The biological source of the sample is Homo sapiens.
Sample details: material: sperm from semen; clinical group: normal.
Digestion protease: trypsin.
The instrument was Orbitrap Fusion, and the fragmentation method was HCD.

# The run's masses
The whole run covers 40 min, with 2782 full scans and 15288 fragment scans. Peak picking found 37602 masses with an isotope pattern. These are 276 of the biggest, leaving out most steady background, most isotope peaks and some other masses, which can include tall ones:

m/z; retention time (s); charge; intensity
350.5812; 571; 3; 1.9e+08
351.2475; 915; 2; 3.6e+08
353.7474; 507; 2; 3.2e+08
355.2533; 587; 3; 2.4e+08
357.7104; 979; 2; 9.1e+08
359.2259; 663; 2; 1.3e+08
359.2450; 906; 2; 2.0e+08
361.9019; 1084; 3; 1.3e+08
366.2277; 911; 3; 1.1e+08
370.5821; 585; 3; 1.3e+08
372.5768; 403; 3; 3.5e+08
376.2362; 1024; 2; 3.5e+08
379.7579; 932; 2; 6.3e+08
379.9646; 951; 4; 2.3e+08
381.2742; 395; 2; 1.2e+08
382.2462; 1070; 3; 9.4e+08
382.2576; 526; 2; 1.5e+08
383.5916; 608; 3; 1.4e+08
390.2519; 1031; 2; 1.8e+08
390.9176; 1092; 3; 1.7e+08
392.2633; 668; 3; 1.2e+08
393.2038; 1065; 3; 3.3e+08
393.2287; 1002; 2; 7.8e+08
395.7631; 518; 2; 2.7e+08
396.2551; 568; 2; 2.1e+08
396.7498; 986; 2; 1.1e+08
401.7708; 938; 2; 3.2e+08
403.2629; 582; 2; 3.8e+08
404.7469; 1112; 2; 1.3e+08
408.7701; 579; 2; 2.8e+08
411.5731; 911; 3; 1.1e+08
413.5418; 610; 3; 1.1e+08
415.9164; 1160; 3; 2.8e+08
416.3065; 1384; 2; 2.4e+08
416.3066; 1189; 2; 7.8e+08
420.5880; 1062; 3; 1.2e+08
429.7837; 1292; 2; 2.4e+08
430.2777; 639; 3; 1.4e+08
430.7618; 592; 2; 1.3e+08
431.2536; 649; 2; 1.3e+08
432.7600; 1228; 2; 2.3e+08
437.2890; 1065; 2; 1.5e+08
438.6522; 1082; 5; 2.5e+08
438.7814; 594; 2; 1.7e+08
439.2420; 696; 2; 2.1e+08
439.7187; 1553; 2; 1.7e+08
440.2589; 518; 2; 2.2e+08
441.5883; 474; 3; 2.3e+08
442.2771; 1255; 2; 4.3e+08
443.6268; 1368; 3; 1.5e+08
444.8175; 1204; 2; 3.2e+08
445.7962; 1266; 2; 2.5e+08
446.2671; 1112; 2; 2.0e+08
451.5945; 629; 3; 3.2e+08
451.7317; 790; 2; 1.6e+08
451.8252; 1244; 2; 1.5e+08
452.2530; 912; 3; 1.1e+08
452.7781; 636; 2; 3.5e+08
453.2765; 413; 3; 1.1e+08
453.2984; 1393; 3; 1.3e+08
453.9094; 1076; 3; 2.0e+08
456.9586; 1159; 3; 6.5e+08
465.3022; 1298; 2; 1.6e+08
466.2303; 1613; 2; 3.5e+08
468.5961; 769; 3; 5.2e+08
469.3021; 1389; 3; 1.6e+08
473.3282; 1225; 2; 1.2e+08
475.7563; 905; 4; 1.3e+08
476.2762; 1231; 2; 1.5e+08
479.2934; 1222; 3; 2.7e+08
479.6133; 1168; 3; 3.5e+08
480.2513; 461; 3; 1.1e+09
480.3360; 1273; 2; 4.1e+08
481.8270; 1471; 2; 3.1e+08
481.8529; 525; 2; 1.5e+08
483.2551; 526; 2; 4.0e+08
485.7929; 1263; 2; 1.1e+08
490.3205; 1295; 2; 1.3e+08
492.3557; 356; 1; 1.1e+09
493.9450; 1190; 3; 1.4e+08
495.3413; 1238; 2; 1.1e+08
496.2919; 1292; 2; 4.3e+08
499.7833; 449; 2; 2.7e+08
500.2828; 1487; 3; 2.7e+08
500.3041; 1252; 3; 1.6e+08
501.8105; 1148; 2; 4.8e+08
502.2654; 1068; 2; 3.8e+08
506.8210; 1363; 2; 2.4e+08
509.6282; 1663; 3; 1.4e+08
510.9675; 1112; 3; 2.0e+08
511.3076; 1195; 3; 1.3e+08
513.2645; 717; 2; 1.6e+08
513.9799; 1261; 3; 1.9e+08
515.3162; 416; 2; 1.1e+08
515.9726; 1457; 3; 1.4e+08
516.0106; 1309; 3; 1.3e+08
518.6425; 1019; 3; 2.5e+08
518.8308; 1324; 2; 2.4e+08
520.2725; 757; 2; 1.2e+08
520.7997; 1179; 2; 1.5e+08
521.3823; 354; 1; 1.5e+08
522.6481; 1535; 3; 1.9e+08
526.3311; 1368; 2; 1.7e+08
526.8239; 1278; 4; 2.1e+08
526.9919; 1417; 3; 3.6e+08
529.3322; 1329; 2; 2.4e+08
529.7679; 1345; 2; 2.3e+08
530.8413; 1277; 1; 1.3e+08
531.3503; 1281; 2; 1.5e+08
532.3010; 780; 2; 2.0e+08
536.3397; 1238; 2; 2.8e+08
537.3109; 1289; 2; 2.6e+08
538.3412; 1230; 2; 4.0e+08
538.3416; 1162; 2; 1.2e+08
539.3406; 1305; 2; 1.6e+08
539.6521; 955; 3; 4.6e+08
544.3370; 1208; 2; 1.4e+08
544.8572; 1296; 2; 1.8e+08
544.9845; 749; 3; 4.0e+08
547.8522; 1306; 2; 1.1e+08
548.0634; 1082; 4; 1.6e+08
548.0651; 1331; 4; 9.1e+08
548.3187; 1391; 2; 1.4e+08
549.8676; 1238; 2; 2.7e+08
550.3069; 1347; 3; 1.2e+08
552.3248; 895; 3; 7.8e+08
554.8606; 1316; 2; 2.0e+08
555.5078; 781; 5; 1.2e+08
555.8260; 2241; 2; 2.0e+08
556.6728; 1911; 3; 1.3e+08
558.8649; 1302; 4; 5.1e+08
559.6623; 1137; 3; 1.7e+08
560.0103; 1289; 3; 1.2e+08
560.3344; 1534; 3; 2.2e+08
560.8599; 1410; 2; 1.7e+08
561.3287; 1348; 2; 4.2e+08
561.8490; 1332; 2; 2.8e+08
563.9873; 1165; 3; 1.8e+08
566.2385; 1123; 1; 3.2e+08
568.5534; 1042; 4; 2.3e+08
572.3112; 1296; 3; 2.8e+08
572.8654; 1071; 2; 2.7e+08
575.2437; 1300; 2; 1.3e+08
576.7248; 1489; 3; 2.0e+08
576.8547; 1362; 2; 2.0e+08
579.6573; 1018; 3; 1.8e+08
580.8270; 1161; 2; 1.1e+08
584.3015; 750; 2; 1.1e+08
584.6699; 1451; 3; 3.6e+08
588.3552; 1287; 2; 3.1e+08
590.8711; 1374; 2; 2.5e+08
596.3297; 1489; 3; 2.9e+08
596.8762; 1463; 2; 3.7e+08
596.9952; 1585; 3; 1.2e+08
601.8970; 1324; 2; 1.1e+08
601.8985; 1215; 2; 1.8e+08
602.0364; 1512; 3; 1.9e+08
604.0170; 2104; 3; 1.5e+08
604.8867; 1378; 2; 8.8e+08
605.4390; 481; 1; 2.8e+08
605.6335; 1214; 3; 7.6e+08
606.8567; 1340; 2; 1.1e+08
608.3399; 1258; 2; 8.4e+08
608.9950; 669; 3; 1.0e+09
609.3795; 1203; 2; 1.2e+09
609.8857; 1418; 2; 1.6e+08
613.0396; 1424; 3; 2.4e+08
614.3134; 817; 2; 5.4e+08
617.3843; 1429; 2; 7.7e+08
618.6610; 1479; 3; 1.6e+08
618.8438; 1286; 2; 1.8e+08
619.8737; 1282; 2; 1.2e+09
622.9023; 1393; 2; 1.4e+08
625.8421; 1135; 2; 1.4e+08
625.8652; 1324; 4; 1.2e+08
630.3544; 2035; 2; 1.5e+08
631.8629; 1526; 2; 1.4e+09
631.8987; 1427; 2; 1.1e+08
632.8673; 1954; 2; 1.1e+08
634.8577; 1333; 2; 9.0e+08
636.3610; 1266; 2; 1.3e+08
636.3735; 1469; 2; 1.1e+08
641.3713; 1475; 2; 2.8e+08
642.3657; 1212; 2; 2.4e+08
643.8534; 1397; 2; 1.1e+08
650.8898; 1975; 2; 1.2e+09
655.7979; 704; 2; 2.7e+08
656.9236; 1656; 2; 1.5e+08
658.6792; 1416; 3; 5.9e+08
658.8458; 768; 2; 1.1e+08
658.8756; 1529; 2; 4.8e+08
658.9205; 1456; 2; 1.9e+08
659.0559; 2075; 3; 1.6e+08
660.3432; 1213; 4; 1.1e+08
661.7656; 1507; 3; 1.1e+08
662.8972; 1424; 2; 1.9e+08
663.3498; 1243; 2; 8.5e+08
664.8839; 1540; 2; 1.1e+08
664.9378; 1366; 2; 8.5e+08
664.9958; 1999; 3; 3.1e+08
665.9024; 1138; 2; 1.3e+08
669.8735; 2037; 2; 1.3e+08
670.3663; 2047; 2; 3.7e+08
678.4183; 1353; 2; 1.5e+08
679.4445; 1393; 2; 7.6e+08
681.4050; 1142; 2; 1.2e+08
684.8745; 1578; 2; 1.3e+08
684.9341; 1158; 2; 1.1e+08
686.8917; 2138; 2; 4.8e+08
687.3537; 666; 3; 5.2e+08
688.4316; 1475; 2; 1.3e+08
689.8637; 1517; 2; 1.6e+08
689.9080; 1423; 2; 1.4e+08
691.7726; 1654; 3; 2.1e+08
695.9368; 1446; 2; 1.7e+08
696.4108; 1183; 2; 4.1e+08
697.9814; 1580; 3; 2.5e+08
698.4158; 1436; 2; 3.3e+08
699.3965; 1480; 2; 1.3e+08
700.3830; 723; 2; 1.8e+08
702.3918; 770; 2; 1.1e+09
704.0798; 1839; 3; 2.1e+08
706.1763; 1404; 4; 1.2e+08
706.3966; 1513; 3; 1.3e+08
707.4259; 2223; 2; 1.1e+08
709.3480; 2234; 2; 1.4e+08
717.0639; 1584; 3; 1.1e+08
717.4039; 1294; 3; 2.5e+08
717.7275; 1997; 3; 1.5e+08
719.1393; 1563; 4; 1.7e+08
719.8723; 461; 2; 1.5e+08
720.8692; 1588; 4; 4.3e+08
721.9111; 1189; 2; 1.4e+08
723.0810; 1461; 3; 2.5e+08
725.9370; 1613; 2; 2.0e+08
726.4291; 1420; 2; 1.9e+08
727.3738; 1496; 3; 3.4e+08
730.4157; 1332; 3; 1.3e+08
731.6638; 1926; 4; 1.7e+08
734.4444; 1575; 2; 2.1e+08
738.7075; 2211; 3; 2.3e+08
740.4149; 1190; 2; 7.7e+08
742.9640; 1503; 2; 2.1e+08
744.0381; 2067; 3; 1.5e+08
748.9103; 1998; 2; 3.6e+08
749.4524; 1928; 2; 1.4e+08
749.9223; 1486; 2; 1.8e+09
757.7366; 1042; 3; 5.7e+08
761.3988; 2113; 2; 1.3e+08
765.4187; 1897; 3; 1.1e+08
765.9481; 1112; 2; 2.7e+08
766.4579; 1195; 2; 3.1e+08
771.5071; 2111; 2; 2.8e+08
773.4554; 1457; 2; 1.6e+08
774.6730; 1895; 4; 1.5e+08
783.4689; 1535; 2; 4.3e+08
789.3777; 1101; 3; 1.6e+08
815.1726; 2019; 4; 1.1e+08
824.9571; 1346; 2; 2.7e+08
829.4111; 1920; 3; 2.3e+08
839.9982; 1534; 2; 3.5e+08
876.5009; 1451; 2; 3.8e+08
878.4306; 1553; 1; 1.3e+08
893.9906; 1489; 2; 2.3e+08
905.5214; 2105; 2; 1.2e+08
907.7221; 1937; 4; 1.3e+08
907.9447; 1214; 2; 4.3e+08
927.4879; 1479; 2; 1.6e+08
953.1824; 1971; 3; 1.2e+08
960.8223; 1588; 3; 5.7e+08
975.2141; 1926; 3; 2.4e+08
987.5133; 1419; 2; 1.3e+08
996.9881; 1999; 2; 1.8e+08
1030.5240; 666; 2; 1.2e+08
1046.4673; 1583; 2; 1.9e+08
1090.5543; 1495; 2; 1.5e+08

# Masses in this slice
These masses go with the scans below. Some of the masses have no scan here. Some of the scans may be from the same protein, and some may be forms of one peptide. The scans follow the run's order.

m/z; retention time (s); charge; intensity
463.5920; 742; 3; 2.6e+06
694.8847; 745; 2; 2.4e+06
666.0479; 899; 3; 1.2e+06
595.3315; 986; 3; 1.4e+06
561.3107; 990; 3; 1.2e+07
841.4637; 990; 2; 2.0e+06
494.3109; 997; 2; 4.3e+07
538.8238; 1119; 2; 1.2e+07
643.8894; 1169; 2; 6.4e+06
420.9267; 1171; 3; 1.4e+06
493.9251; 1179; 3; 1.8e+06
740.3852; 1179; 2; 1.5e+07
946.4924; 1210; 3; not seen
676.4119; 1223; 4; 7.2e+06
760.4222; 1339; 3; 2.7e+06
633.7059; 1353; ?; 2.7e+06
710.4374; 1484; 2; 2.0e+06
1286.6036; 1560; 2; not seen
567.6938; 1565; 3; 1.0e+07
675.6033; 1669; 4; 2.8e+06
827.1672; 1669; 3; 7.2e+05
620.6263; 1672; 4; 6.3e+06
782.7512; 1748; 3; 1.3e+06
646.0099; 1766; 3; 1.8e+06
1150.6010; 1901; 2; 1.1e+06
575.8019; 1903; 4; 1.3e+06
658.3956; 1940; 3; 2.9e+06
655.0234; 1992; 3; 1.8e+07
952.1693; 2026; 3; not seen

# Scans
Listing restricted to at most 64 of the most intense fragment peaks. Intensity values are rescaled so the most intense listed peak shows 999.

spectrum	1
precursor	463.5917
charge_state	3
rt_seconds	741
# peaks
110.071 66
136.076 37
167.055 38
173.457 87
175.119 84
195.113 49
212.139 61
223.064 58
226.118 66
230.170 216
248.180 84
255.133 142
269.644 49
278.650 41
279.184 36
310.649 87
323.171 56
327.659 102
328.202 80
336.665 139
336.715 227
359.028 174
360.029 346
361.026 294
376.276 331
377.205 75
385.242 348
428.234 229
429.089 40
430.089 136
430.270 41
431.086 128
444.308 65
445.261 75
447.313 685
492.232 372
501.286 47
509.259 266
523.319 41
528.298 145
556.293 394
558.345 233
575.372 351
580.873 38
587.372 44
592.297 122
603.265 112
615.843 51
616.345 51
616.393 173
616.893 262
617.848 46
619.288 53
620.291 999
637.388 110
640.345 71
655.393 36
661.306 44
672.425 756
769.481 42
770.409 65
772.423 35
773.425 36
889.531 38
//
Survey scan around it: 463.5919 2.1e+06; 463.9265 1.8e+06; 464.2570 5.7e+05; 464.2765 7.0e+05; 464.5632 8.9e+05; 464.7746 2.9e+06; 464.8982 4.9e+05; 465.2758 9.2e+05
Peak annotations:
mz,ion
376.276,y1
447.313,y2
575.372,y3
672.425,y4
336.715,y4++
769.481,y5
385.242,y5++
377.205,b1
492.232,b2
620.291,b3
558.345,y3-NH3
655.393,y4-NH3
328.202,y4-NH3++
428.234,b2-CH4SO
556.293,b3-CH4SO
603.265,b3-NH3
592.297,a3
195.113,internal-PP
226.118,internal-QP
323.171,internal-QPP
230.170,whole tag
Best candidate: [TMT6plex]-M[Oxidation]DQPPQAK[TMT6plex]
Chance of being right: 99%
Source protein: Heat shock 70 kDa protein 4 (HSPA4, P34932)

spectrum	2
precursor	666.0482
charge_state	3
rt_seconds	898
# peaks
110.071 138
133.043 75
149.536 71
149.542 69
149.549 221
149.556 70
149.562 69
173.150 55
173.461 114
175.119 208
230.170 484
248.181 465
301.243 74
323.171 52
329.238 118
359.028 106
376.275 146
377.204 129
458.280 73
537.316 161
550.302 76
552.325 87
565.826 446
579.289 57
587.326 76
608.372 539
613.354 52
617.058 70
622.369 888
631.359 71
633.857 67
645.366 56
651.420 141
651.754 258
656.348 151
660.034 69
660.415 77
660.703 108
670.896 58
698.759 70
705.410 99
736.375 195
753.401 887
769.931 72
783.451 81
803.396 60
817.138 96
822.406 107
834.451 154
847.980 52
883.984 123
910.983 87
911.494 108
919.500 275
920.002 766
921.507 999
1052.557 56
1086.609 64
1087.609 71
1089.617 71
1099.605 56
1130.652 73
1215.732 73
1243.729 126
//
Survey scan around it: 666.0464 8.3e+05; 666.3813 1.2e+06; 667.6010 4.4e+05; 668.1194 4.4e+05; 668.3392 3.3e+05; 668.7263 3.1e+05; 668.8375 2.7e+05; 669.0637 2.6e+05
Peak annotations:
mz,ion
175.119,y1
656.348,y5
753.401,y6
377.204,y6++
1052.557,y9
705.410,y10++
769.931,y11++
834.451,y12++
329.238,b1
458.280,b2
587.326,b3
537.316,b5++
1130.652,b6
565.826,b6++
1243.729,b7
622.369,b7++
670.896,b8++
783.451,b10++
736.375,y6-NH3
301.243,a1
1215.732,a7
323.171,internal-PPQ
579.289,internal-PPQQQ
230.170,whole tag
Best candidate: [TMT6plex]-VEEK[TMT6plex]EGIPPQQQR
Chance of being right: 99%
Source protein: Ubiquitin-like protein NEDD8 (NEDD8, Q15843)

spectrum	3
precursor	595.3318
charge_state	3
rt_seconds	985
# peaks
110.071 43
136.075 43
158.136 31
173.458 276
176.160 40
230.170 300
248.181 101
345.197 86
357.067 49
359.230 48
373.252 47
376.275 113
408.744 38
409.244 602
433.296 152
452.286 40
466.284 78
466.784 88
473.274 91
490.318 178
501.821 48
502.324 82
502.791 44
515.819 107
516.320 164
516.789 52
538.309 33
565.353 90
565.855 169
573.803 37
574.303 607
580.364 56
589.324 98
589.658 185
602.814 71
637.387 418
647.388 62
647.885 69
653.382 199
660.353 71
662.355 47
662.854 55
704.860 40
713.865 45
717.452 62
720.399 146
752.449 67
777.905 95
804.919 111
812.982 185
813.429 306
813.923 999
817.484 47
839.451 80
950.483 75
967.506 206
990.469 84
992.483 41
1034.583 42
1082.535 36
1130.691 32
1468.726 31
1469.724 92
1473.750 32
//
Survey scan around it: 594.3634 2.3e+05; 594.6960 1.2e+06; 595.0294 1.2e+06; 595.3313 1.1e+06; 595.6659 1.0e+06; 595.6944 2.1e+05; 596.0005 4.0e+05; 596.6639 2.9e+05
Peak annotations:
mz,ion
376.275,y1
433.296,y2
580.364,y3
637.387,y4
839.451,y6
967.506,y7
1082.535,y8
720.399,y9++
345.197,b1
817.484,b3
409.244,b3++
473.274,b4++
516.789,b5++
574.303,b6++
602.814,b7++
704.860,b9++
950.483,y7-NH3
589.324,prec-H2O+++
589.658,prec-NH3+++
230.170,whole tag
Best candidate: [TMT6plex]-DK[TMT6plex]DQSDGFGK[TMT6plex]
Chance of being right: 99%
Source protein: Scinderin (SCIN, Q9Y6U3)

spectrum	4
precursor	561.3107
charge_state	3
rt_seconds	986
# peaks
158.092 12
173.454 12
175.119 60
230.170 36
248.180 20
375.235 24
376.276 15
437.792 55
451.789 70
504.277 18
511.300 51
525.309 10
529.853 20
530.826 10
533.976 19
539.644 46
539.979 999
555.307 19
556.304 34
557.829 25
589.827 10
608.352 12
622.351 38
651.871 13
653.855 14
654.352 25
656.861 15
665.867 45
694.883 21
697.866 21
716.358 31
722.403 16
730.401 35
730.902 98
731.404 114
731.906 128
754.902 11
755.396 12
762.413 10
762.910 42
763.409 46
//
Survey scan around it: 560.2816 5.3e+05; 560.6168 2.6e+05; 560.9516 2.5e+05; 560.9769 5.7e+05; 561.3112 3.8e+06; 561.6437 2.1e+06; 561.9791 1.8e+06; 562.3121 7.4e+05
Peak annotations:
mz,ion
175.119,y1
375.235,y3
504.277,y4
451.789,b4++
525.309,b5++
589.827,b6++
654.352,b7++
697.866,b8++
158.092,y1-NH3
716.358,y6-CH4SO
539.979,prec-CH4SO+++
555.307,prec-H2O+++
230.170,whole tag
Best candidate: [TMT6plex]-SLK[TMT6plex]DM[Oxidation]EESIR
Chance of being right: 90%
Source protein: Glucosidase 2 subunit beta (PRKCSH, P14314)

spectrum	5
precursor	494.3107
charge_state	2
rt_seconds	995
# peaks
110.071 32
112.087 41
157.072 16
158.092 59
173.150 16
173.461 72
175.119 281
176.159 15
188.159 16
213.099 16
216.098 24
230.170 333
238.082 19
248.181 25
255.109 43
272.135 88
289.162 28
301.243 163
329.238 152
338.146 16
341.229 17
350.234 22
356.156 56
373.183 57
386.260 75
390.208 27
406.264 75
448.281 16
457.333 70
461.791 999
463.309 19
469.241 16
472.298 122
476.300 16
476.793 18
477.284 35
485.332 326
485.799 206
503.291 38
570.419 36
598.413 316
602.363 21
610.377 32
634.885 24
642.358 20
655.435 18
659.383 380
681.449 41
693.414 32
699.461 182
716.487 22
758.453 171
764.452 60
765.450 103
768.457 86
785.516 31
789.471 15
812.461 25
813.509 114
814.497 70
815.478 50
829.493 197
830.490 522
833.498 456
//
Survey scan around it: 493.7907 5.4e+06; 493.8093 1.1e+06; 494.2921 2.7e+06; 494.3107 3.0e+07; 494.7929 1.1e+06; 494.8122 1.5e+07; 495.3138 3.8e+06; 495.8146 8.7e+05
Peak annotations:
mz,ion
175.119,y1
289.162,y2
390.208,y3
503.291,y4
602.363,y5
659.383,y6
329.238,b1
386.260,b2
485.332,b3
598.413,b4
699.461,b5
813.509,b6
158.092,y1-NH3
272.135,y2-NH3
373.183,y3-NH3
642.358,y6-NH3
681.449,b5-H2O
301.243,a1
457.333,a3
570.419,a4
485.799,prec-NH3++
112.087,immonium R-NH3
230.170,whole tag
Best candidate: [TMT6plex]-VGVITNR
Chance of being right: 99%
Source protein: Small ribosomal subunit protein eS4, Y isoform 1 (RPS4Y1, P22090) (or a close relative)

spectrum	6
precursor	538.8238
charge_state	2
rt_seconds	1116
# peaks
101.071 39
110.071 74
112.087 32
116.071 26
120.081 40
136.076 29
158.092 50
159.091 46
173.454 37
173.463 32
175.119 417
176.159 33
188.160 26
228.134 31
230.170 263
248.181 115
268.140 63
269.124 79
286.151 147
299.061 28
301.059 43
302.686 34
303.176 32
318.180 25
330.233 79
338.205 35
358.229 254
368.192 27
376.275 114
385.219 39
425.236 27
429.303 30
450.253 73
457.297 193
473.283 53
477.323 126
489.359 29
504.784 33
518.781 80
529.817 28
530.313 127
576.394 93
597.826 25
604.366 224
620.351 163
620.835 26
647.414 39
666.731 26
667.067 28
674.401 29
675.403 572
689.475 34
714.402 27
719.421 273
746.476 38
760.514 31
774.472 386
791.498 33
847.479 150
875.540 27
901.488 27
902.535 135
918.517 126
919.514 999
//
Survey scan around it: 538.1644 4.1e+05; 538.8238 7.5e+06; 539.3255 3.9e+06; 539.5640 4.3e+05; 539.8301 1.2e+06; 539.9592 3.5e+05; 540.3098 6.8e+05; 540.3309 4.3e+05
Peak annotations:
mz,ion
175.119,y1
303.176,y2
473.283,y4
620.351,y5
719.421,y6
358.229,b1
457.297,b2
604.366,b3
675.403,b4
774.472,b5
902.535,b6
158.092,y1-NH3
286.151,y2-NH3
385.219,y3-NH3
330.233,a1
429.303,a2
746.476,a5
529.817,prec-H2O++
530.313,prec-NH3++
228.134,internal-VQ
318.180,internal-VFA
101.071,immonium Q
112.087,immonium R-NH3
120.081,immonium F
230.170,whole tag
Best candidate: [TMT6plex]-QVFAVQR
Chance of being right: 99%
Source protein: Neutrophil elastase (ELANE, P08246)

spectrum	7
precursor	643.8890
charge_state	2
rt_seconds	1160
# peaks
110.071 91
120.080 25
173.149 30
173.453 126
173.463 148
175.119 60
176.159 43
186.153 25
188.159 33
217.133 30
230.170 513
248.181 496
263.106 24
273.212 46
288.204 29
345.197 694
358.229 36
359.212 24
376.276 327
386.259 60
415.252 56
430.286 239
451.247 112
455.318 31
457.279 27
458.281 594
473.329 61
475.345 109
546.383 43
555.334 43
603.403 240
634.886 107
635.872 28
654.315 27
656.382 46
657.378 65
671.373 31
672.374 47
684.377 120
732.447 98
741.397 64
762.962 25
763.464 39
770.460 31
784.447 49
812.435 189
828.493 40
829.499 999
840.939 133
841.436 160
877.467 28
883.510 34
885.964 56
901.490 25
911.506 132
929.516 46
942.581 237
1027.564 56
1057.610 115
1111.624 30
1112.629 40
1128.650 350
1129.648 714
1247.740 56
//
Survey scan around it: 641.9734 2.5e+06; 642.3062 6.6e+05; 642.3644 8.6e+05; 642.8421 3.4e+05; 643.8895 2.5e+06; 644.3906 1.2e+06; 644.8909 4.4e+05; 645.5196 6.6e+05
Peak annotations:
mz,ion
376.276,y1
475.345,y2
546.383,y3
603.403,y4
732.447,y5
829.499,y6
415.252,y6++
942.581,y7
345.197,b1
458.281,b2
555.334,b3
684.377,b4
741.397,b5
812.435,b6
911.506,b7
430.286,a2
656.382,a4
883.510,a7
634.886,prec-H2O++
230.170,whole tag
Best candidate: [TMT6plex]-DLPEGAVK[TMT6plex]
Chance of being right: 99%
Source protein: Stalled ribosome sensor GCN1 (GCN1, Q92616)

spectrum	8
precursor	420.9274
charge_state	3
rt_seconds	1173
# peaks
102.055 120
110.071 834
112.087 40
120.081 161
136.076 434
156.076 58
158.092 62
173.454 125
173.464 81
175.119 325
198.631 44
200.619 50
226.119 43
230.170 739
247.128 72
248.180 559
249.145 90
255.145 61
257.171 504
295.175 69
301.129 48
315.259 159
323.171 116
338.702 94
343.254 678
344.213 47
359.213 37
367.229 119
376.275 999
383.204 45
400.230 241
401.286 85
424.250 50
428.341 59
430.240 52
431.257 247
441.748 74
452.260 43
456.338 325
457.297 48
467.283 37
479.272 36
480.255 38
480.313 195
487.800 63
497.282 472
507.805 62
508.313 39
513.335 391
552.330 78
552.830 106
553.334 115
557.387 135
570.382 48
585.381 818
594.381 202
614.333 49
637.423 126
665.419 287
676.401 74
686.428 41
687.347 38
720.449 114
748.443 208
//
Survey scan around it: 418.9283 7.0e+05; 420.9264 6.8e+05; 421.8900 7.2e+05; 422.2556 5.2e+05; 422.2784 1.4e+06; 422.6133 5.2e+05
Peak annotations:
mz,ion
175.119,y1
400.230,y4
200.619,y4++
497.282,y5
249.145,y5++
343.254,b1
594.381,b4
665.419,b5
158.092,y1-NH3
383.204,y4-NH3
480.255,y5-NH3
315.259,a1
637.423,a5
226.119,internal-PGA
323.171,internal-PPGA
112.087,immonium R-NH3
230.170,whole tag
Best candidate: [TMT6plex]-LPPGAVPPGAR
Chance of being right: 99%
Source protein: Proteasome inhibitor PI31 subunit (PSMF1, Q92530)

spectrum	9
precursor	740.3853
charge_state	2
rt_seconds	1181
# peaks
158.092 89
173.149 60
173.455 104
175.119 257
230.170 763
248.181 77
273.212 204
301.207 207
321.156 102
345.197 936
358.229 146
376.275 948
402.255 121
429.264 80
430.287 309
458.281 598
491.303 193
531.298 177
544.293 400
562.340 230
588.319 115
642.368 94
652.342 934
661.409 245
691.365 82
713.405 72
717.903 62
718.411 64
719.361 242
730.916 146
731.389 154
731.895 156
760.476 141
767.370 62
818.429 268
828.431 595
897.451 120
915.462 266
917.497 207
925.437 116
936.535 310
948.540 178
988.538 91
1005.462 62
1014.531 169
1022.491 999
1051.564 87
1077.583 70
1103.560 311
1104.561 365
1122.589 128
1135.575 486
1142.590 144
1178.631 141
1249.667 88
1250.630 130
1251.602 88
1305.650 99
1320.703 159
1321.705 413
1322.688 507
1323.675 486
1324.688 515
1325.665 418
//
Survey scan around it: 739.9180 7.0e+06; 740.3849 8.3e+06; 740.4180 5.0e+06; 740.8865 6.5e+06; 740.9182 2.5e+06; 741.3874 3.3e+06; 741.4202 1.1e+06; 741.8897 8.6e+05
Peak annotations:
mz,ion
175.119,y1
652.342,y5
767.370,y6
925.437,y8
1022.491,y9
1135.575,y10
345.197,b1
458.281,b2
642.368,b4
713.405,b5
828.431,b6
915.462,b7
1014.531,b8
1142.590,b9
1305.650,b10
158.092,y1-NH3
321.156,y2-NH3
1005.462,y9-NH3
897.451,b7-H2O
430.287,a2
230.170,whole tag
Best candidate: [TMT6plex]-DLPSADSVQYR
Chance of being right: 99%
Source protein: Nuclear pore complex protein Nup205 (NUP205, Q92621)
Probable second peptide in the scan: [TMT6plex]-ATEGMVVADK[TMT6plex], charge 2, m/z 739.92; its peaks: y1 376.275, b2 402.255, y2 491.303, b3 531.298, y3 562.340, b4 588.319, y4 661.409, b5 719.361, y5 760.476, b6 818.429, b7 917.497, y7 948.540, b8 988.538, y8 1077.583, b9 1103.560, y9 1178.631

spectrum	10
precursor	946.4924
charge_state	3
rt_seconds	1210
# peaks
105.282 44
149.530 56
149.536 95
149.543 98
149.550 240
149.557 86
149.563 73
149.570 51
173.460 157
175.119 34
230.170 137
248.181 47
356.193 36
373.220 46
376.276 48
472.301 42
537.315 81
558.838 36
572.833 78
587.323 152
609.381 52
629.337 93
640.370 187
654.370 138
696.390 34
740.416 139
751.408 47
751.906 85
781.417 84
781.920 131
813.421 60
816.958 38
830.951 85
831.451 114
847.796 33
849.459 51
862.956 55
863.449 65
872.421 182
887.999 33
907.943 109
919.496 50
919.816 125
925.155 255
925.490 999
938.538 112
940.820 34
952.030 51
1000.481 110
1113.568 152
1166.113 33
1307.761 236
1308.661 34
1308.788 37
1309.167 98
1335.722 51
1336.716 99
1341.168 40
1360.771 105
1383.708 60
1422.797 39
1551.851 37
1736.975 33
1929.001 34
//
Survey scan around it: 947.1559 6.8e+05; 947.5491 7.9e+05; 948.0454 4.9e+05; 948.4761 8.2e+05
Peak annotations:
mz,ion
175.119,y1
373.220,y3
629.337,y6
872.421,y9
1000.481,y10
1113.568,y11
1383.708,y14
587.323,b3
537.315,b5++
572.833,b6++
654.370,b7++
813.421,b10++
862.956,b11++
919.496,b12++
356.193,y3-NH3
1308.661,y13-H2O
925.155,prec-CH4SO+++
940.820,prec-NH3+++
230.170,whole tag
Best candidate: [TMT6plex]-EEVK[TMT6plex]EAYM[Oxidation]GNVLQGGEGQAPTR
Chance of being right: 99%
Source protein: Acetyl-CoA acetyltransferase, mitochondrial (ACAT1, P24752)

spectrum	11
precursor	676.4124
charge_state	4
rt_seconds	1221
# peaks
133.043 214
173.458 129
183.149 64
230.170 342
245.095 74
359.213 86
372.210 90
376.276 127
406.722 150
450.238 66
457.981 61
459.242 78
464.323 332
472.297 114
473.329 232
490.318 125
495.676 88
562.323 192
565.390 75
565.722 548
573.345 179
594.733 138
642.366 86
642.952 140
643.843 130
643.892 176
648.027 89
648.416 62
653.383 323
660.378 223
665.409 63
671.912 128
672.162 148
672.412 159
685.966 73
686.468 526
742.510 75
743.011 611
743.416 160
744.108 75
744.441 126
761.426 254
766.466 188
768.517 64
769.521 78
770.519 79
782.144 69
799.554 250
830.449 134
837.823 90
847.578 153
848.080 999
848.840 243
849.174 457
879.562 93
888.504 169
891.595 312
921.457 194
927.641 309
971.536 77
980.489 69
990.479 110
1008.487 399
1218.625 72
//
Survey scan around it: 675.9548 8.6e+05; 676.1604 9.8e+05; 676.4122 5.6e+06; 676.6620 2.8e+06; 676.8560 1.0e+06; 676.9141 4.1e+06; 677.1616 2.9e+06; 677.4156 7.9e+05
Peak annotations:
mz,ion
376.276,y1
473.329,y2
927.641,y4
464.323,y4++
642.952,y5++
686.468,y6++
457.981,y6+++
743.011,y7++
495.676,y7+++
799.554,y8++
848.080,y9++
565.722,y9+++
891.595,y10++
594.733,y10+++
782.144,y15+++
359.213,b1
472.297,b2
573.345,b3
660.378,b4
761.426,b5
921.457,b6
1008.487,b7
1218.625,b9
888.504,b12++
744.108,b14+++
642.366,b4-H2O
743.416,b5-H2O
990.479,b7-H2O
980.489,a7
671.912,prec-H2O++++
672.162,prec-NH3++++
768.517,internal-PIISK[TMT6plex]
133.043,immonium C(cam)
230.170,whole tag
672.412,prec-NH3++++ isotope
744.441,b14+++ isotope
Best candidate: [TMT6plex]-ELTSTC[Carbamidomethyl]SPIISK[TMT6plex]PK[TMT6plex]PK[TMT6plex]
Chance of being right: 99%
Source protein: Heat shock 70 kDa protein 4 (HSPA4, P34932)

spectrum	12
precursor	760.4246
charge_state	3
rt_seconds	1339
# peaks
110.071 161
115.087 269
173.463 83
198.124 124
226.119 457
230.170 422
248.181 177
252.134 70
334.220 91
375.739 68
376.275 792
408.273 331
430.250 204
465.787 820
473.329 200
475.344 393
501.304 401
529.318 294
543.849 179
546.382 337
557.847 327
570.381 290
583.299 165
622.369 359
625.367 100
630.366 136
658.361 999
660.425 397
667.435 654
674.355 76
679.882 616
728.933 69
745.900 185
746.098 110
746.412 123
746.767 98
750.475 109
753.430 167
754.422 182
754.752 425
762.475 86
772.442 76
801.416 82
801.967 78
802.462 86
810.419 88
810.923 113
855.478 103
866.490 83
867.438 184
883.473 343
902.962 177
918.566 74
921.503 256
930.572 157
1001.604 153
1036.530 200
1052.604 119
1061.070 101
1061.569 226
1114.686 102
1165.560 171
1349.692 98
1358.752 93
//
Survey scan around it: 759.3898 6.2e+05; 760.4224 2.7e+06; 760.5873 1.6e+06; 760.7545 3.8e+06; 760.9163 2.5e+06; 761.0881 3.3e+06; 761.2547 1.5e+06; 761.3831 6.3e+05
Peak annotations:
mz,ion
376.275,y1
475.344,y2
546.382,y3
660.425,y4
921.503,y6
1036.530,y7
1349.692,y10
408.273,b3++
930.572,b4
465.787,b4++
1001.604,b5
501.304,b5++
1114.686,b6
557.847,b6++
622.369,b7++
1358.752,b8
679.882,b8++
810.419,b10++
867.438,b11++
902.962,b12++
801.416,b10-H2O++
754.422,prec-H2O+++
754.752,prec-NH3+++
230.170,whole tag
810.923,b10++ isotope
Best candidate: [TMT6plex]-K[TMT6plex]LDDAIEDC[Carbamidomethyl]TNAVK[TMT6plex]
Chance of being right: 99%
Source protein: DnaJ homolog subfamily C member 7 (DNAJC7, Q99615)

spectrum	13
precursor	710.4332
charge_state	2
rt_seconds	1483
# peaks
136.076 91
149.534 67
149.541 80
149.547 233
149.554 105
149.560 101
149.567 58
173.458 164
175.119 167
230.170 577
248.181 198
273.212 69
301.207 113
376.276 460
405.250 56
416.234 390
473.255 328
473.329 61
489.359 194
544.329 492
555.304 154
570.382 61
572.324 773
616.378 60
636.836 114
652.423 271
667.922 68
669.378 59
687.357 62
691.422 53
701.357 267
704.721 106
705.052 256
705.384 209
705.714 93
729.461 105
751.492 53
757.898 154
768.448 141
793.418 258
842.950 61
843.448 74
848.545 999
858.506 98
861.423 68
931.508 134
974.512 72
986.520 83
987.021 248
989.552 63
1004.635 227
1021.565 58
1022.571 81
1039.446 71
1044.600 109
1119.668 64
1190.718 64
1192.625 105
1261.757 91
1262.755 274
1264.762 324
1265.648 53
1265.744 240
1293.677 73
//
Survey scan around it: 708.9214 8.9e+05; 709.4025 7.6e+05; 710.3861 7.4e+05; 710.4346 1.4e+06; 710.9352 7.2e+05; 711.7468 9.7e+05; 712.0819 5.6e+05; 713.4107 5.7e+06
Peak annotations:
mz,ion
376.276,y1
489.359,y2
652.423,y3
751.492,y4
848.545,y5
1004.635,y7
1119.668,y8
301.207,b1
416.234,b2
473.255,b3
572.324,b4
669.378,b5
768.448,b6
931.508,b7
1044.600,b8
273.212,a1
544.329,a4
136.076,immonium Y
230.170,whole tag
Best candidate: [TMT6plex]-ADGVPVYLK[TMT6plex]
Chance of being right: 99%
Source protein: Cytochrome c oxidase subunit 7A2-like, mitochondrial (COX7A2L, O14548)

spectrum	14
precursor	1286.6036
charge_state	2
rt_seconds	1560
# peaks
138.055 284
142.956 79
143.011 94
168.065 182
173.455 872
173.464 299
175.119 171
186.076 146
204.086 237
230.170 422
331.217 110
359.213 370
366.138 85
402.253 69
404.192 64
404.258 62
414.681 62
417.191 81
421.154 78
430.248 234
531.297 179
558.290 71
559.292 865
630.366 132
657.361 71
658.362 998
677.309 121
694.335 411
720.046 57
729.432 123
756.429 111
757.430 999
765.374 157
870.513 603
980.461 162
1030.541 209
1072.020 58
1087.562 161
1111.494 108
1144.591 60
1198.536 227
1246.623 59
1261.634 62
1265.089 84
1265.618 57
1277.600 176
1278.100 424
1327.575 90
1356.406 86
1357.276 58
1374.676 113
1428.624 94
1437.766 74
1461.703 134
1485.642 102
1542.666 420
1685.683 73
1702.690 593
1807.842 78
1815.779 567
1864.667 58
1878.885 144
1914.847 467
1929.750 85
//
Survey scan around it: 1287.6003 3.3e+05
Peak annotations:
mz,ion
175.119,y1
694.335,y5
765.374,y6
980.461,y8
1111.494,y9
1198.536,y10
1327.575,y11
1428.624,y12
1485.642,y13
1542.666,y14
1702.690,y15
1815.779,y16
1914.847,y17
359.213,b1
430.248,b2
559.292,b3
658.362,b4
757.430,b5
870.513,b6
1030.541,b7
1087.562,b8
1144.591,b9
1374.676,b11
1461.703,b12
1807.842,b15
1878.885,b16
417.191,y3-NH3
677.309,y5-NH3
1685.683,y15-NH3
331.217,a1
402.253,a2
531.297,a3
630.366,a4
729.432,a5
1277.600,prec-H2O++
1278.100,prec-NH3++
421.154,internal-PYC[Carbamidomethyl]
230.170,whole tag
Best candidate: [TMT6plex]-EAEVVLC[Carbamidomethyl]GGTESMSQAPYC[Carbamidomethyl]VR
Chance of being right: 99%
Source protein: 3-ketoacyl-CoA thiolase, mitochondrial (ACAA2, P42765)

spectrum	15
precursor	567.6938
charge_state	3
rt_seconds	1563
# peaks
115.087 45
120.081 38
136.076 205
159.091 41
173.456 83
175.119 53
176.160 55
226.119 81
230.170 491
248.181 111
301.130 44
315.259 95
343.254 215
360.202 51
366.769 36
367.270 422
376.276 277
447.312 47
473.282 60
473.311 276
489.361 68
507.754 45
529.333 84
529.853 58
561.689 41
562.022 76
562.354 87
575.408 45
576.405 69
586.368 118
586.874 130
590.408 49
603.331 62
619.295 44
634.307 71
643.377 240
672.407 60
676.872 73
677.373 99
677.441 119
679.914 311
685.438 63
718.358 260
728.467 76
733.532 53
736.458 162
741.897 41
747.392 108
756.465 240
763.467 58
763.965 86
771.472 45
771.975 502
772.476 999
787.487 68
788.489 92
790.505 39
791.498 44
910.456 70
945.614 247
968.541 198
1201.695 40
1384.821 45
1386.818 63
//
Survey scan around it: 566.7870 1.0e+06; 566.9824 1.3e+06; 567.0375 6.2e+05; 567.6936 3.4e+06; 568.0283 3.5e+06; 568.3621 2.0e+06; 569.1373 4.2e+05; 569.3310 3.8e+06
Peak annotations:
mz,ion
376.276,y1
733.532,y2
367.270,y2++
945.614,y4
473.311,y4++
529.853,y5++
586.874,y6++
679.914,y7++
343.254,b1
529.333,b2
643.377,b3
756.465,b4
968.541,b6
315.259,a1
728.467,a4
561.689,prec-H2O+++
562.022,prec-NH3+++
159.091,immonium W
230.170,whole tag
562.354,prec-NH3+++ isotope
Best candidate: [TMT6plex]-LWNIPDK[TMT6plex]K[TMT6plex]
Chance of being right: 99%
Source protein: WD repeat-containing protein 44 (WDR44, Q5JSH3)

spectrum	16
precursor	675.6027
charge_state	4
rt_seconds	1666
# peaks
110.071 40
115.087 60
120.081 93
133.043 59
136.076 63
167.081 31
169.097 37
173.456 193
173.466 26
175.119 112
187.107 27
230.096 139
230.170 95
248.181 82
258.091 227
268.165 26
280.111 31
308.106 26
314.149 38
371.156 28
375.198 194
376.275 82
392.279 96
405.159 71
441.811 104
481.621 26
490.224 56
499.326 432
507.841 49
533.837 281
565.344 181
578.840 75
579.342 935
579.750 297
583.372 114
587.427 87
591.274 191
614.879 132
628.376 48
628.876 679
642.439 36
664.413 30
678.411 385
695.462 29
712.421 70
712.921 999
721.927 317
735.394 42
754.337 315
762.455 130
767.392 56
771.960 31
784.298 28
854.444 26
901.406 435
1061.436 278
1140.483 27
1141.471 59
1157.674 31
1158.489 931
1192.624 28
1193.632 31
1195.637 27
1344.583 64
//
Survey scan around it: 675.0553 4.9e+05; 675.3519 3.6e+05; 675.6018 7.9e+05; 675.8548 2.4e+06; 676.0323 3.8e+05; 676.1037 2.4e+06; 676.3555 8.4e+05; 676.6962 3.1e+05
Peak annotations:
mz,ion
175.119,y1
375.198,y3
490.224,y4
591.274,y5
754.337,y6
901.406,y7
1061.436,y8
1158.489,y9
579.750,y9++
1344.583,y11
587.427,b1
392.279,b3++
441.811,b4++
499.326,b5++
1157.674,b6
579.342,b6++
628.876,b7++
678.411,b8++
721.927,b9++
1140.483,y9-H2O
1141.471,y9-NH3
712.921,b9-H2O++
762.455,b10-H2O++
169.097,internal-VS-H2O
187.107,internal-VS
230.096,internal-PC[Carbamidomethyl]-CO
258.091,internal-PC[Carbamidomethyl]
280.111,internal-C[Carbamidomethyl]F-CO
308.106,internal-C[Carbamidomethyl]F
405.159,internal-PC[Carbamidomethyl]F
784.298,internal-PC[Carbamidomethyl]FYTD
120.081,immonium F
133.043,immonium C(cam)
136.076,immonium Y
230.170,whole tag
Best candidate: [TMT6plex]-K[TMT6plex]PVVDC[Carbamidomethyl]VVSVPC[Carbamidomethyl]FYTDAER
Chance of being right: 99%
Source protein: Heat shock 70 kDa protein 4 (HSPA4, P34932)

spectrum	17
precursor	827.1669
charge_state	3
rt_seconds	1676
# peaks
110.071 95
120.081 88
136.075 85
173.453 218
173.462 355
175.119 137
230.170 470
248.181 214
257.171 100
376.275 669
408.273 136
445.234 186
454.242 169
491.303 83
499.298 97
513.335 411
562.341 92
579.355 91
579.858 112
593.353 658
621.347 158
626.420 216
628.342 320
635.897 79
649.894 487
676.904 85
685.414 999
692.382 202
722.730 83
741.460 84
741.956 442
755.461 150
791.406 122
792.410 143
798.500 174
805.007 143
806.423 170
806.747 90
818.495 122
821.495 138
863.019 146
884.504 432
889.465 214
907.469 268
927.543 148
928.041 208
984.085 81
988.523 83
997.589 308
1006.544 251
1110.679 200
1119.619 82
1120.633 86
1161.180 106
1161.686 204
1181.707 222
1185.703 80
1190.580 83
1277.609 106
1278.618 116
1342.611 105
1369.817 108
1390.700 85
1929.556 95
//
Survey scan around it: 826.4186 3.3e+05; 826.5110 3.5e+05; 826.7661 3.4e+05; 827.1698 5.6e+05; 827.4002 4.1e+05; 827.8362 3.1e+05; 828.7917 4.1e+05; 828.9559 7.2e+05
Peak annotations:
mz,ion
376.275,y1
513.335,y2
257.171,y2++
626.420,y3
755.461,y4
884.504,y5
997.589,y6
499.298,y6++
1110.679,y7
1181.707,y8
408.273,b3++
1185.703,b7
593.353,b7++
649.894,b8++
1369.817,b9
685.414,b9++
741.956,b10++
798.500,b11++
863.019,b12++
927.543,b13++
984.085,b14++
676.904,b9-NH3++
821.495,prec-NH3+++
110.071,immonium H
230.170,whole tag
928.041,b13++ isotope
Best candidate: [TMT6plex]-K[TMT6plex]LDAGNQLALIEELHK[TMT6plex]
Chance of being right: 99%
Source protein: Stalled ribosome sensor GCN1 (GCN1, Q92616)

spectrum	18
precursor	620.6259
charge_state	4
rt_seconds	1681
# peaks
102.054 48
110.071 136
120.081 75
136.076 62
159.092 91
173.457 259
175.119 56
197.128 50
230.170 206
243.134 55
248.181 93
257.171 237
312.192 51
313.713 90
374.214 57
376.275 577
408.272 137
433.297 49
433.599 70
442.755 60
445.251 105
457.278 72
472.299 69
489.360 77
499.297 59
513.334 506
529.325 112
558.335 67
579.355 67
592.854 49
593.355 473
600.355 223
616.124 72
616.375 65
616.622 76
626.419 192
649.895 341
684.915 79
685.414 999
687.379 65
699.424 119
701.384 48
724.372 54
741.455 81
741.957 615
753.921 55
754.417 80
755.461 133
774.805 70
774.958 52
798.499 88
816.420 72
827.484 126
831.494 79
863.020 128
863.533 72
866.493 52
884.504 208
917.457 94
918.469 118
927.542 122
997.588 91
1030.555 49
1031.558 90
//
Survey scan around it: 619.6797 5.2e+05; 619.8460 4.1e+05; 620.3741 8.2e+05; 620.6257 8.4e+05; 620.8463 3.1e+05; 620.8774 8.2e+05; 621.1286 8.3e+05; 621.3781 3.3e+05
The same neutral mass as scan 17, at another charge and at about the same time. Recurring here: scan 17's y1, y2, y2++, y3, y4, y5, y6 and y6++.
Peak annotations:
mz,ion
376.275,y1
513.334,y2
257.171,y2++
626.419,y3
313.713,y3++
755.461,y4
884.504,y5
442.755,y5++
997.588,y6
499.297,y6++
408.272,b3++
472.299,b5++
529.325,b6++
593.355,b7++
649.895,b8++
685.414,b9++
741.957,b10++
798.499,b11++
863.020,b12++
927.542,b13++
866.493,y5-H2O
616.124,prec-H2O++++
616.375,prec-NH3++++
243.134,internal-IE
102.054,immonium E
110.071,immonium H
230.170,whole tag
616.622,prec-NH3++++ isotope
Best candidate: [TMT6plex]-K[TMT6plex]LDAGNQLALIEELHK[TMT6plex]
Chance of being right: 99%
Source protein: Stalled ribosome sensor GCN1 (GCN1, Q92616)

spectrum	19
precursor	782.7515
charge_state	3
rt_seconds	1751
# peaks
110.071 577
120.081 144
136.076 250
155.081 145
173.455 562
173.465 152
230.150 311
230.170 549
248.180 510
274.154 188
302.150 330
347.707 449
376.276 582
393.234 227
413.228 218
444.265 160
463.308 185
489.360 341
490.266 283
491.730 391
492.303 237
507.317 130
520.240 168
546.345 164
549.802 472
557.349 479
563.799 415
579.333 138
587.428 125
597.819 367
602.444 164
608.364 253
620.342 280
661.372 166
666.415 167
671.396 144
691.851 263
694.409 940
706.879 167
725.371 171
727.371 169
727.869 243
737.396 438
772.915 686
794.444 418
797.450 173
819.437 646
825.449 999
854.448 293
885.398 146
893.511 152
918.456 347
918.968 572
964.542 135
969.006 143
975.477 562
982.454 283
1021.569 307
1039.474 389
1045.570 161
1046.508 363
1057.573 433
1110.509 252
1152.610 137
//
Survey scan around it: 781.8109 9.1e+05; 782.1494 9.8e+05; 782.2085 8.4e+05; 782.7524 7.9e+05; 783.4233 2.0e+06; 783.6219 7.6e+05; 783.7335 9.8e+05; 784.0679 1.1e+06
Peak annotations:
mz,ion
376.276,y1
507.317,y2
608.364,y3
794.444,y4
893.511,y5
964.542,y6
1021.569,y7
1152.610,y8
671.396,b4
1057.573,b8
597.819,b9++
691.851,b11++
727.371,b12++
110.071,immonium H
230.170,whole tag
727.869,b12++ isotope
Best candidate: [TMT6plex]-VVQDLSGEHMGAVWTMK[TMT6plex]
Chance of being right: 99%
Source protein: WD repeat-containing protein 44 (WDR44, Q5JSH3)
Probable second peptide in the scan: [TMT6plex]-DVLHMPGFLAGPC[Carbamidomethyl]DM[Oxidation]SK[TMT6plex], charge 3, m/z 783.73; its peaks: b2 444.265, y2 463.308, b3 557.349, b4 694.409, y4 725.371, b5 825.449, y5 885.398, y6 982.454, y7 1039.474, y8 1110.509

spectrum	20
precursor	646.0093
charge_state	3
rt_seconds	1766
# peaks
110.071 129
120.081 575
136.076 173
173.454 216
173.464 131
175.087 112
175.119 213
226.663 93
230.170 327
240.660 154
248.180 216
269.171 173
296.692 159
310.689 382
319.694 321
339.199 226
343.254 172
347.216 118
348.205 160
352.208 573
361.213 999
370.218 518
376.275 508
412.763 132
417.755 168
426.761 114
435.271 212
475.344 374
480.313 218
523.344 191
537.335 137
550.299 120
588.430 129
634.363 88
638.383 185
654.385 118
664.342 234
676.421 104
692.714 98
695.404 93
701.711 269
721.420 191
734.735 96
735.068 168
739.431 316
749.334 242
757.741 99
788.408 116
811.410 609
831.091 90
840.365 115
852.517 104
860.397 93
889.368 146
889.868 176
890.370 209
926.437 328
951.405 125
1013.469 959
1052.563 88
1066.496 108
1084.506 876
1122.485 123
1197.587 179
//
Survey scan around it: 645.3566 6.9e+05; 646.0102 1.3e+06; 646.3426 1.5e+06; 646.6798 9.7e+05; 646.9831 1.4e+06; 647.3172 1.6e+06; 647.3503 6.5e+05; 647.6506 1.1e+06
Peak annotations:
mz,ion
175.119,y1
435.271,y3
550.299,y4
664.342,y5
811.410,y6
926.437,y7
1013.469,y8
1084.506,y9
1197.587,y10
343.254,b1
480.313,b2
240.660,b2++
537.335,b3
269.171,b3++
638.383,b4
319.694,b4++
739.431,b5
370.218,b5++
852.517,b6
426.761,b6++
1066.496,y9-H2O
310.689,b4-H2O++
721.420,b5-H2O
361.213,b5-H2O++
417.755,b6-H2O++
110.071,immonium H
120.081,immonium F
230.170,whole tag
Best candidate: [TMT6plex]-LHGTTLASDFNDFIR
Chance of being right: 99%
Source protein: Isoform 7 of Outer dense fiber protein 2 (ODF2, Q5BJF6-7)

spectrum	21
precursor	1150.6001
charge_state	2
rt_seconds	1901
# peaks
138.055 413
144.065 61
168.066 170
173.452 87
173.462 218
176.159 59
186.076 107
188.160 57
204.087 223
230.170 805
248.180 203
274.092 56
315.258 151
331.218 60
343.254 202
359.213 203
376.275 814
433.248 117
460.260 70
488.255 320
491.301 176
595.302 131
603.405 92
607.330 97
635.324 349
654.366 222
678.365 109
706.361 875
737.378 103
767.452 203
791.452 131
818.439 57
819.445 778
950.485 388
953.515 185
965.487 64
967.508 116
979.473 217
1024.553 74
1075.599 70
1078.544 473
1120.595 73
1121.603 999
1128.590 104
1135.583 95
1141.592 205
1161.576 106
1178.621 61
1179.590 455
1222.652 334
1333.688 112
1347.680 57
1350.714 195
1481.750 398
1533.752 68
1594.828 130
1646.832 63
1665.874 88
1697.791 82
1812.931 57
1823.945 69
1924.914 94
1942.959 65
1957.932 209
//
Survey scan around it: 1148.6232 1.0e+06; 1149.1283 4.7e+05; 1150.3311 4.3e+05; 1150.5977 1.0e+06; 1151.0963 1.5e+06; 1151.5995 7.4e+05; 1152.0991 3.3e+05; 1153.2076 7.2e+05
Peak annotations:
mz,ion
376.275,y1
491.301,y2
654.366,y3
767.452,y4
953.515,y6
1024.553,y7
1121.603,y8
1222.652,y9
1350.714,y10
1481.750,y11
1594.828,y12
1665.874,y13
1812.931,y14
359.213,b1
488.255,b2
635.324,b3
706.361,b4
819.445,b5
950.485,b6
1078.544,b7
1179.590,b8
1347.680,b10
1533.752,b12
1646.832,b13
1924.914,b15
1333.688,y10-NH3
1161.576,b8-H2O
331.218,a1
460.260,a2
607.330,a3
678.365,a4
791.452,a5
1141.592,prec-H2O++
230.170,whole tag
Best candidate: [TMT6plex]-EEFAIMQTPAGELYDK[TMT6plex]
Chance of being right: 99%
Source protein: Stalled ribosome sensor GCN1 (GCN1, Q92616)

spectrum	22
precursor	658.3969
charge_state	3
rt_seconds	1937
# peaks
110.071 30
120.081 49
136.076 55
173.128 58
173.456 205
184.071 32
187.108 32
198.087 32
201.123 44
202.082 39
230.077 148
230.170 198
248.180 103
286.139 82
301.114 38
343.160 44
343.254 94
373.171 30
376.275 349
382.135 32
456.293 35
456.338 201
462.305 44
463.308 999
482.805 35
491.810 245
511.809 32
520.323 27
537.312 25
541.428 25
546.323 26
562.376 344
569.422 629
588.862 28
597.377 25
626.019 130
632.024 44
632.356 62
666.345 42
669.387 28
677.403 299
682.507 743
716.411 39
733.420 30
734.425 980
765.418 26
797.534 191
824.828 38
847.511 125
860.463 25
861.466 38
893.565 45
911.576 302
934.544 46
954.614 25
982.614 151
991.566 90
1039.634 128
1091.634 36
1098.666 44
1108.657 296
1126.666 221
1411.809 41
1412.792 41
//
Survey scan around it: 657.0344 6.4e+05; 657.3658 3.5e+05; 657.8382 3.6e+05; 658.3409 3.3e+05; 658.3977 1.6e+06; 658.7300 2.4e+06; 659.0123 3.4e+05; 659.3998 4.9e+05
Peak annotations:
mz,ion
376.275,y1
463.308,y2
562.376,y3
677.403,y4
734.425,y5
847.511,y6
934.544,y7
991.566,y8
343.254,b1
456.338,b2
569.422,b3
682.507,b4
797.534,b5
911.576,b6
982.614,b7
1039.634,b8
1126.666,b9
1411.809,b12
716.411,y5-H2O
893.565,b6-H2O
1108.657,b9-H2O
541.428,a3
954.614,a7
1098.666,a9
173.128,internal-SL-CO
187.108,internal-VS
201.123,internal-SL
202.082,internal-N[Deamidated]N-CO
230.077,internal-N[Deamidated]N
286.139,internal-LGD
301.114,internal-N[Deamidated]NA
343.160,internal-IN[Deamidated]N
373.171,internal-SLGD
230.170,whole tag
Best candidate: [TMT6plex]-LLLIN[Deamidated]NAGSLGDVSK[TMT6plex]
Chance of being right: 98%
Source protein: Sepiapterin reductase (SPR, P35270)

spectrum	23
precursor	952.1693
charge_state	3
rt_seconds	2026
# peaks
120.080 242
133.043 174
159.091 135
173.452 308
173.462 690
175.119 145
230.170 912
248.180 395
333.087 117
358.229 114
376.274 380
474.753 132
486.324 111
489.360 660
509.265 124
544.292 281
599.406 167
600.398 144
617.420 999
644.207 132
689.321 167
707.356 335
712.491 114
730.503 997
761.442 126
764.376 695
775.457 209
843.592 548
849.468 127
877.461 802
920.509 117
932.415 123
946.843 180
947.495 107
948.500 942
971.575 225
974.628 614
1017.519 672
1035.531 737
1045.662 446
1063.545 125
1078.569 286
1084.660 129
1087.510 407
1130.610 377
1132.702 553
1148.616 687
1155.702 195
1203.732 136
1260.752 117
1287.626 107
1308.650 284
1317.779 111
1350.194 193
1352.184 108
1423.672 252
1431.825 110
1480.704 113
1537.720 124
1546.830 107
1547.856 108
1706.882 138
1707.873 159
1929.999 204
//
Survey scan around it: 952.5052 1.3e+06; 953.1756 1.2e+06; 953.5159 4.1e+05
Peak annotations:
mz,ion
489.360,y2
617.420,y3
730.503,y4
843.592,y5
974.628,y6
1045.662,y7
1132.702,y8
1203.732,y9
1260.752,y10
1317.779,y11
1431.825,y13
1546.830,y14
1706.882,y15
358.229,b1
544.292,b3
707.356,b4
764.376,b5
877.461,b6
948.500,b7
1035.531,b8
1148.616,b9
1308.650,b10
1423.672,b11
1480.704,b12
1537.720,b13
599.406,y3-H2O
600.398,y3-NH3
712.491,y4-H2O
1017.519,b8-H2O
1130.610,b9-H2O
849.468,a6
920.509,a7
333.087,internal-C[Carbamidomethyl]N[Deamidated]G
486.324,internal-QK[TMT6plex]
133.043,immonium C(cam)
230.170,whole tag
1707.873,y15 isotope
Best candidate: [TMT6plex]-QGEYGLASIC[Carbamidomethyl]N[Deamidated]GGGGASAMLIQK[TMT6plex]L
Chance of being right: 99%
Source protein: Acetyl-CoA acetyltransferase, mitochondrial (ACAT1, P24752)

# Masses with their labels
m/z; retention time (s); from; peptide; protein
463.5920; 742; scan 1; [TMT6plex]-M[Oxidation]DQPPQAK[TMT6plex]; HSPA4
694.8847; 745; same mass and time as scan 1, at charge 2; [TMT6plex]-M[Oxidation]DQPPQAK[TMT6plex]; HSPA4
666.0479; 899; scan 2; [TMT6plex]-VEEK[TMT6plex]EGIPPQQQR; NEDD8
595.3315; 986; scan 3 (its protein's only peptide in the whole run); [TMT6plex]-DK[TMT6plex]DQSDGFGK[TMT6plex]; SCIN (rests on one peptide)
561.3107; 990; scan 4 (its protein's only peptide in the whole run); [TMT6plex]-SLK[TMT6plex]DM[Oxidation]EESIR; PRKCSH (rests on one peptide)
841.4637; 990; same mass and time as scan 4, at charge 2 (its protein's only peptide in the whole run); [TMT6plex]-SLK[TMT6plex]DM[Oxidation]EESIR; PRKCSH (rests on one peptide)
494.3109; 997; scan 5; [TMT6plex]-VGVITNR; RPS4Y1 (or a close relative)
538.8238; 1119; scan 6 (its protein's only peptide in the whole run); [TMT6plex]-QVFAVQR; ELANE (rests on one peptide)
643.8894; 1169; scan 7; [TMT6plex]-DLPEGAVK[TMT6plex]; GCN1
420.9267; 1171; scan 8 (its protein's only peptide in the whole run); [TMT6plex]-LPPGAVPPGAR; PSMF1 (rests on one peptide)
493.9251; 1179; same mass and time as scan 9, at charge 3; [TMT6plex]-DLPSADSVQYR; NUP205
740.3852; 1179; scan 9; [TMT6plex]-DLPSADSVQYR; NUP205
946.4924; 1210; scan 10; [TMT6plex]-EEVK[TMT6plex]EAYM[Oxidation]GNVLQGGEGQAPTR; ACAT1
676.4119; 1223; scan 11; [TMT6plex]-ELTSTC[Carbamidomethyl]SPIISK[TMT6plex]PK[TMT6plex]PK[TMT6plex]; HSPA4
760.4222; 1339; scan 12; [TMT6plex]-K[TMT6plex]LDDAIEDC[Carbamidomethyl]TNAVK[TMT6plex]; DNAJC7
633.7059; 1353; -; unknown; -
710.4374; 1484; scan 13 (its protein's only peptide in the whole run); [TMT6plex]-ADGVPVYLK[TMT6plex]; COX7A2L (rests on one peptide)
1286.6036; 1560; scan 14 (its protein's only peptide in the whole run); [TMT6plex]-EAEVVLC[Carbamidomethyl]GGTESMSQAPYC[Carbamidomethyl]VR; ACAA2 (rests on one peptide)
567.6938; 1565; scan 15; [TMT6plex]-LWNIPDK[TMT6plex]K[TMT6plex]; WDR44
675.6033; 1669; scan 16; [TMT6plex]-K[TMT6plex]PVVDC[Carbamidomethyl]VVSVPC[Carbamidomethyl]FYTDAER; HSPA4
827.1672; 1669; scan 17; [TMT6plex]-K[TMT6plex]LDAGNQLALIEELHK[TMT6plex]; GCN1
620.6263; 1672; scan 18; [TMT6plex]-K[TMT6plex]LDAGNQLALIEELHK[TMT6plex]; GCN1
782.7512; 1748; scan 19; [TMT6plex]-VVQDLSGEHMGAVWTMK[TMT6plex]; WDR44
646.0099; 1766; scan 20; [TMT6plex]-LHGTTLASDFNDFIR; ODF2
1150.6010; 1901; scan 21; [TMT6plex]-EEFAIMQTPAGELYDK[TMT6plex]; GCN1
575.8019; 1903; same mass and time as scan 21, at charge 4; [TMT6plex]-EEFAIMQTPAGELYDK[TMT6plex]; GCN1
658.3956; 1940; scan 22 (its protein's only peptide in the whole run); [TMT6plex]-LLLIN[Deamidated]NAGSLGDVSK[TMT6plex]; SPR (rests on one peptide)
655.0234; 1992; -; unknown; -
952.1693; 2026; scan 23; [TMT6plex]-QGEYGLASIC[Carbamidomethyl]N[Deamidated]GGGGASAMLIQK[TMT6plex]L; ACAT1

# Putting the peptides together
- Scans 1, 11 and 16: 3 peptides of Heat shock 70 kDa protein 4 (HSPA4, P34932). These scans cover residues 135-153, 561-568 and 774-789 of its 840 residues.
- Scans 7, 17, 18 and 21: 3 peptides of Stalled ribosome sensor GCN1 (GCN1, Q92616). These scans cover residues 41-48, 761-776 and 2222-2237 of its 2671 residues.
- Scans 10 and 23: 2 peptides of Acetyl-CoA acetyltransferase, mitochondrial (ACAT1, P24752). These scans cover residues 84-105 and 404-427 of its 427 residues.
- Scans 15 and 19: 2 peptides of WD repeat-containing protein 44 (WDR44, Q5JSH3). These scans cover residues 502-518 and 674-681 of its 913 residues.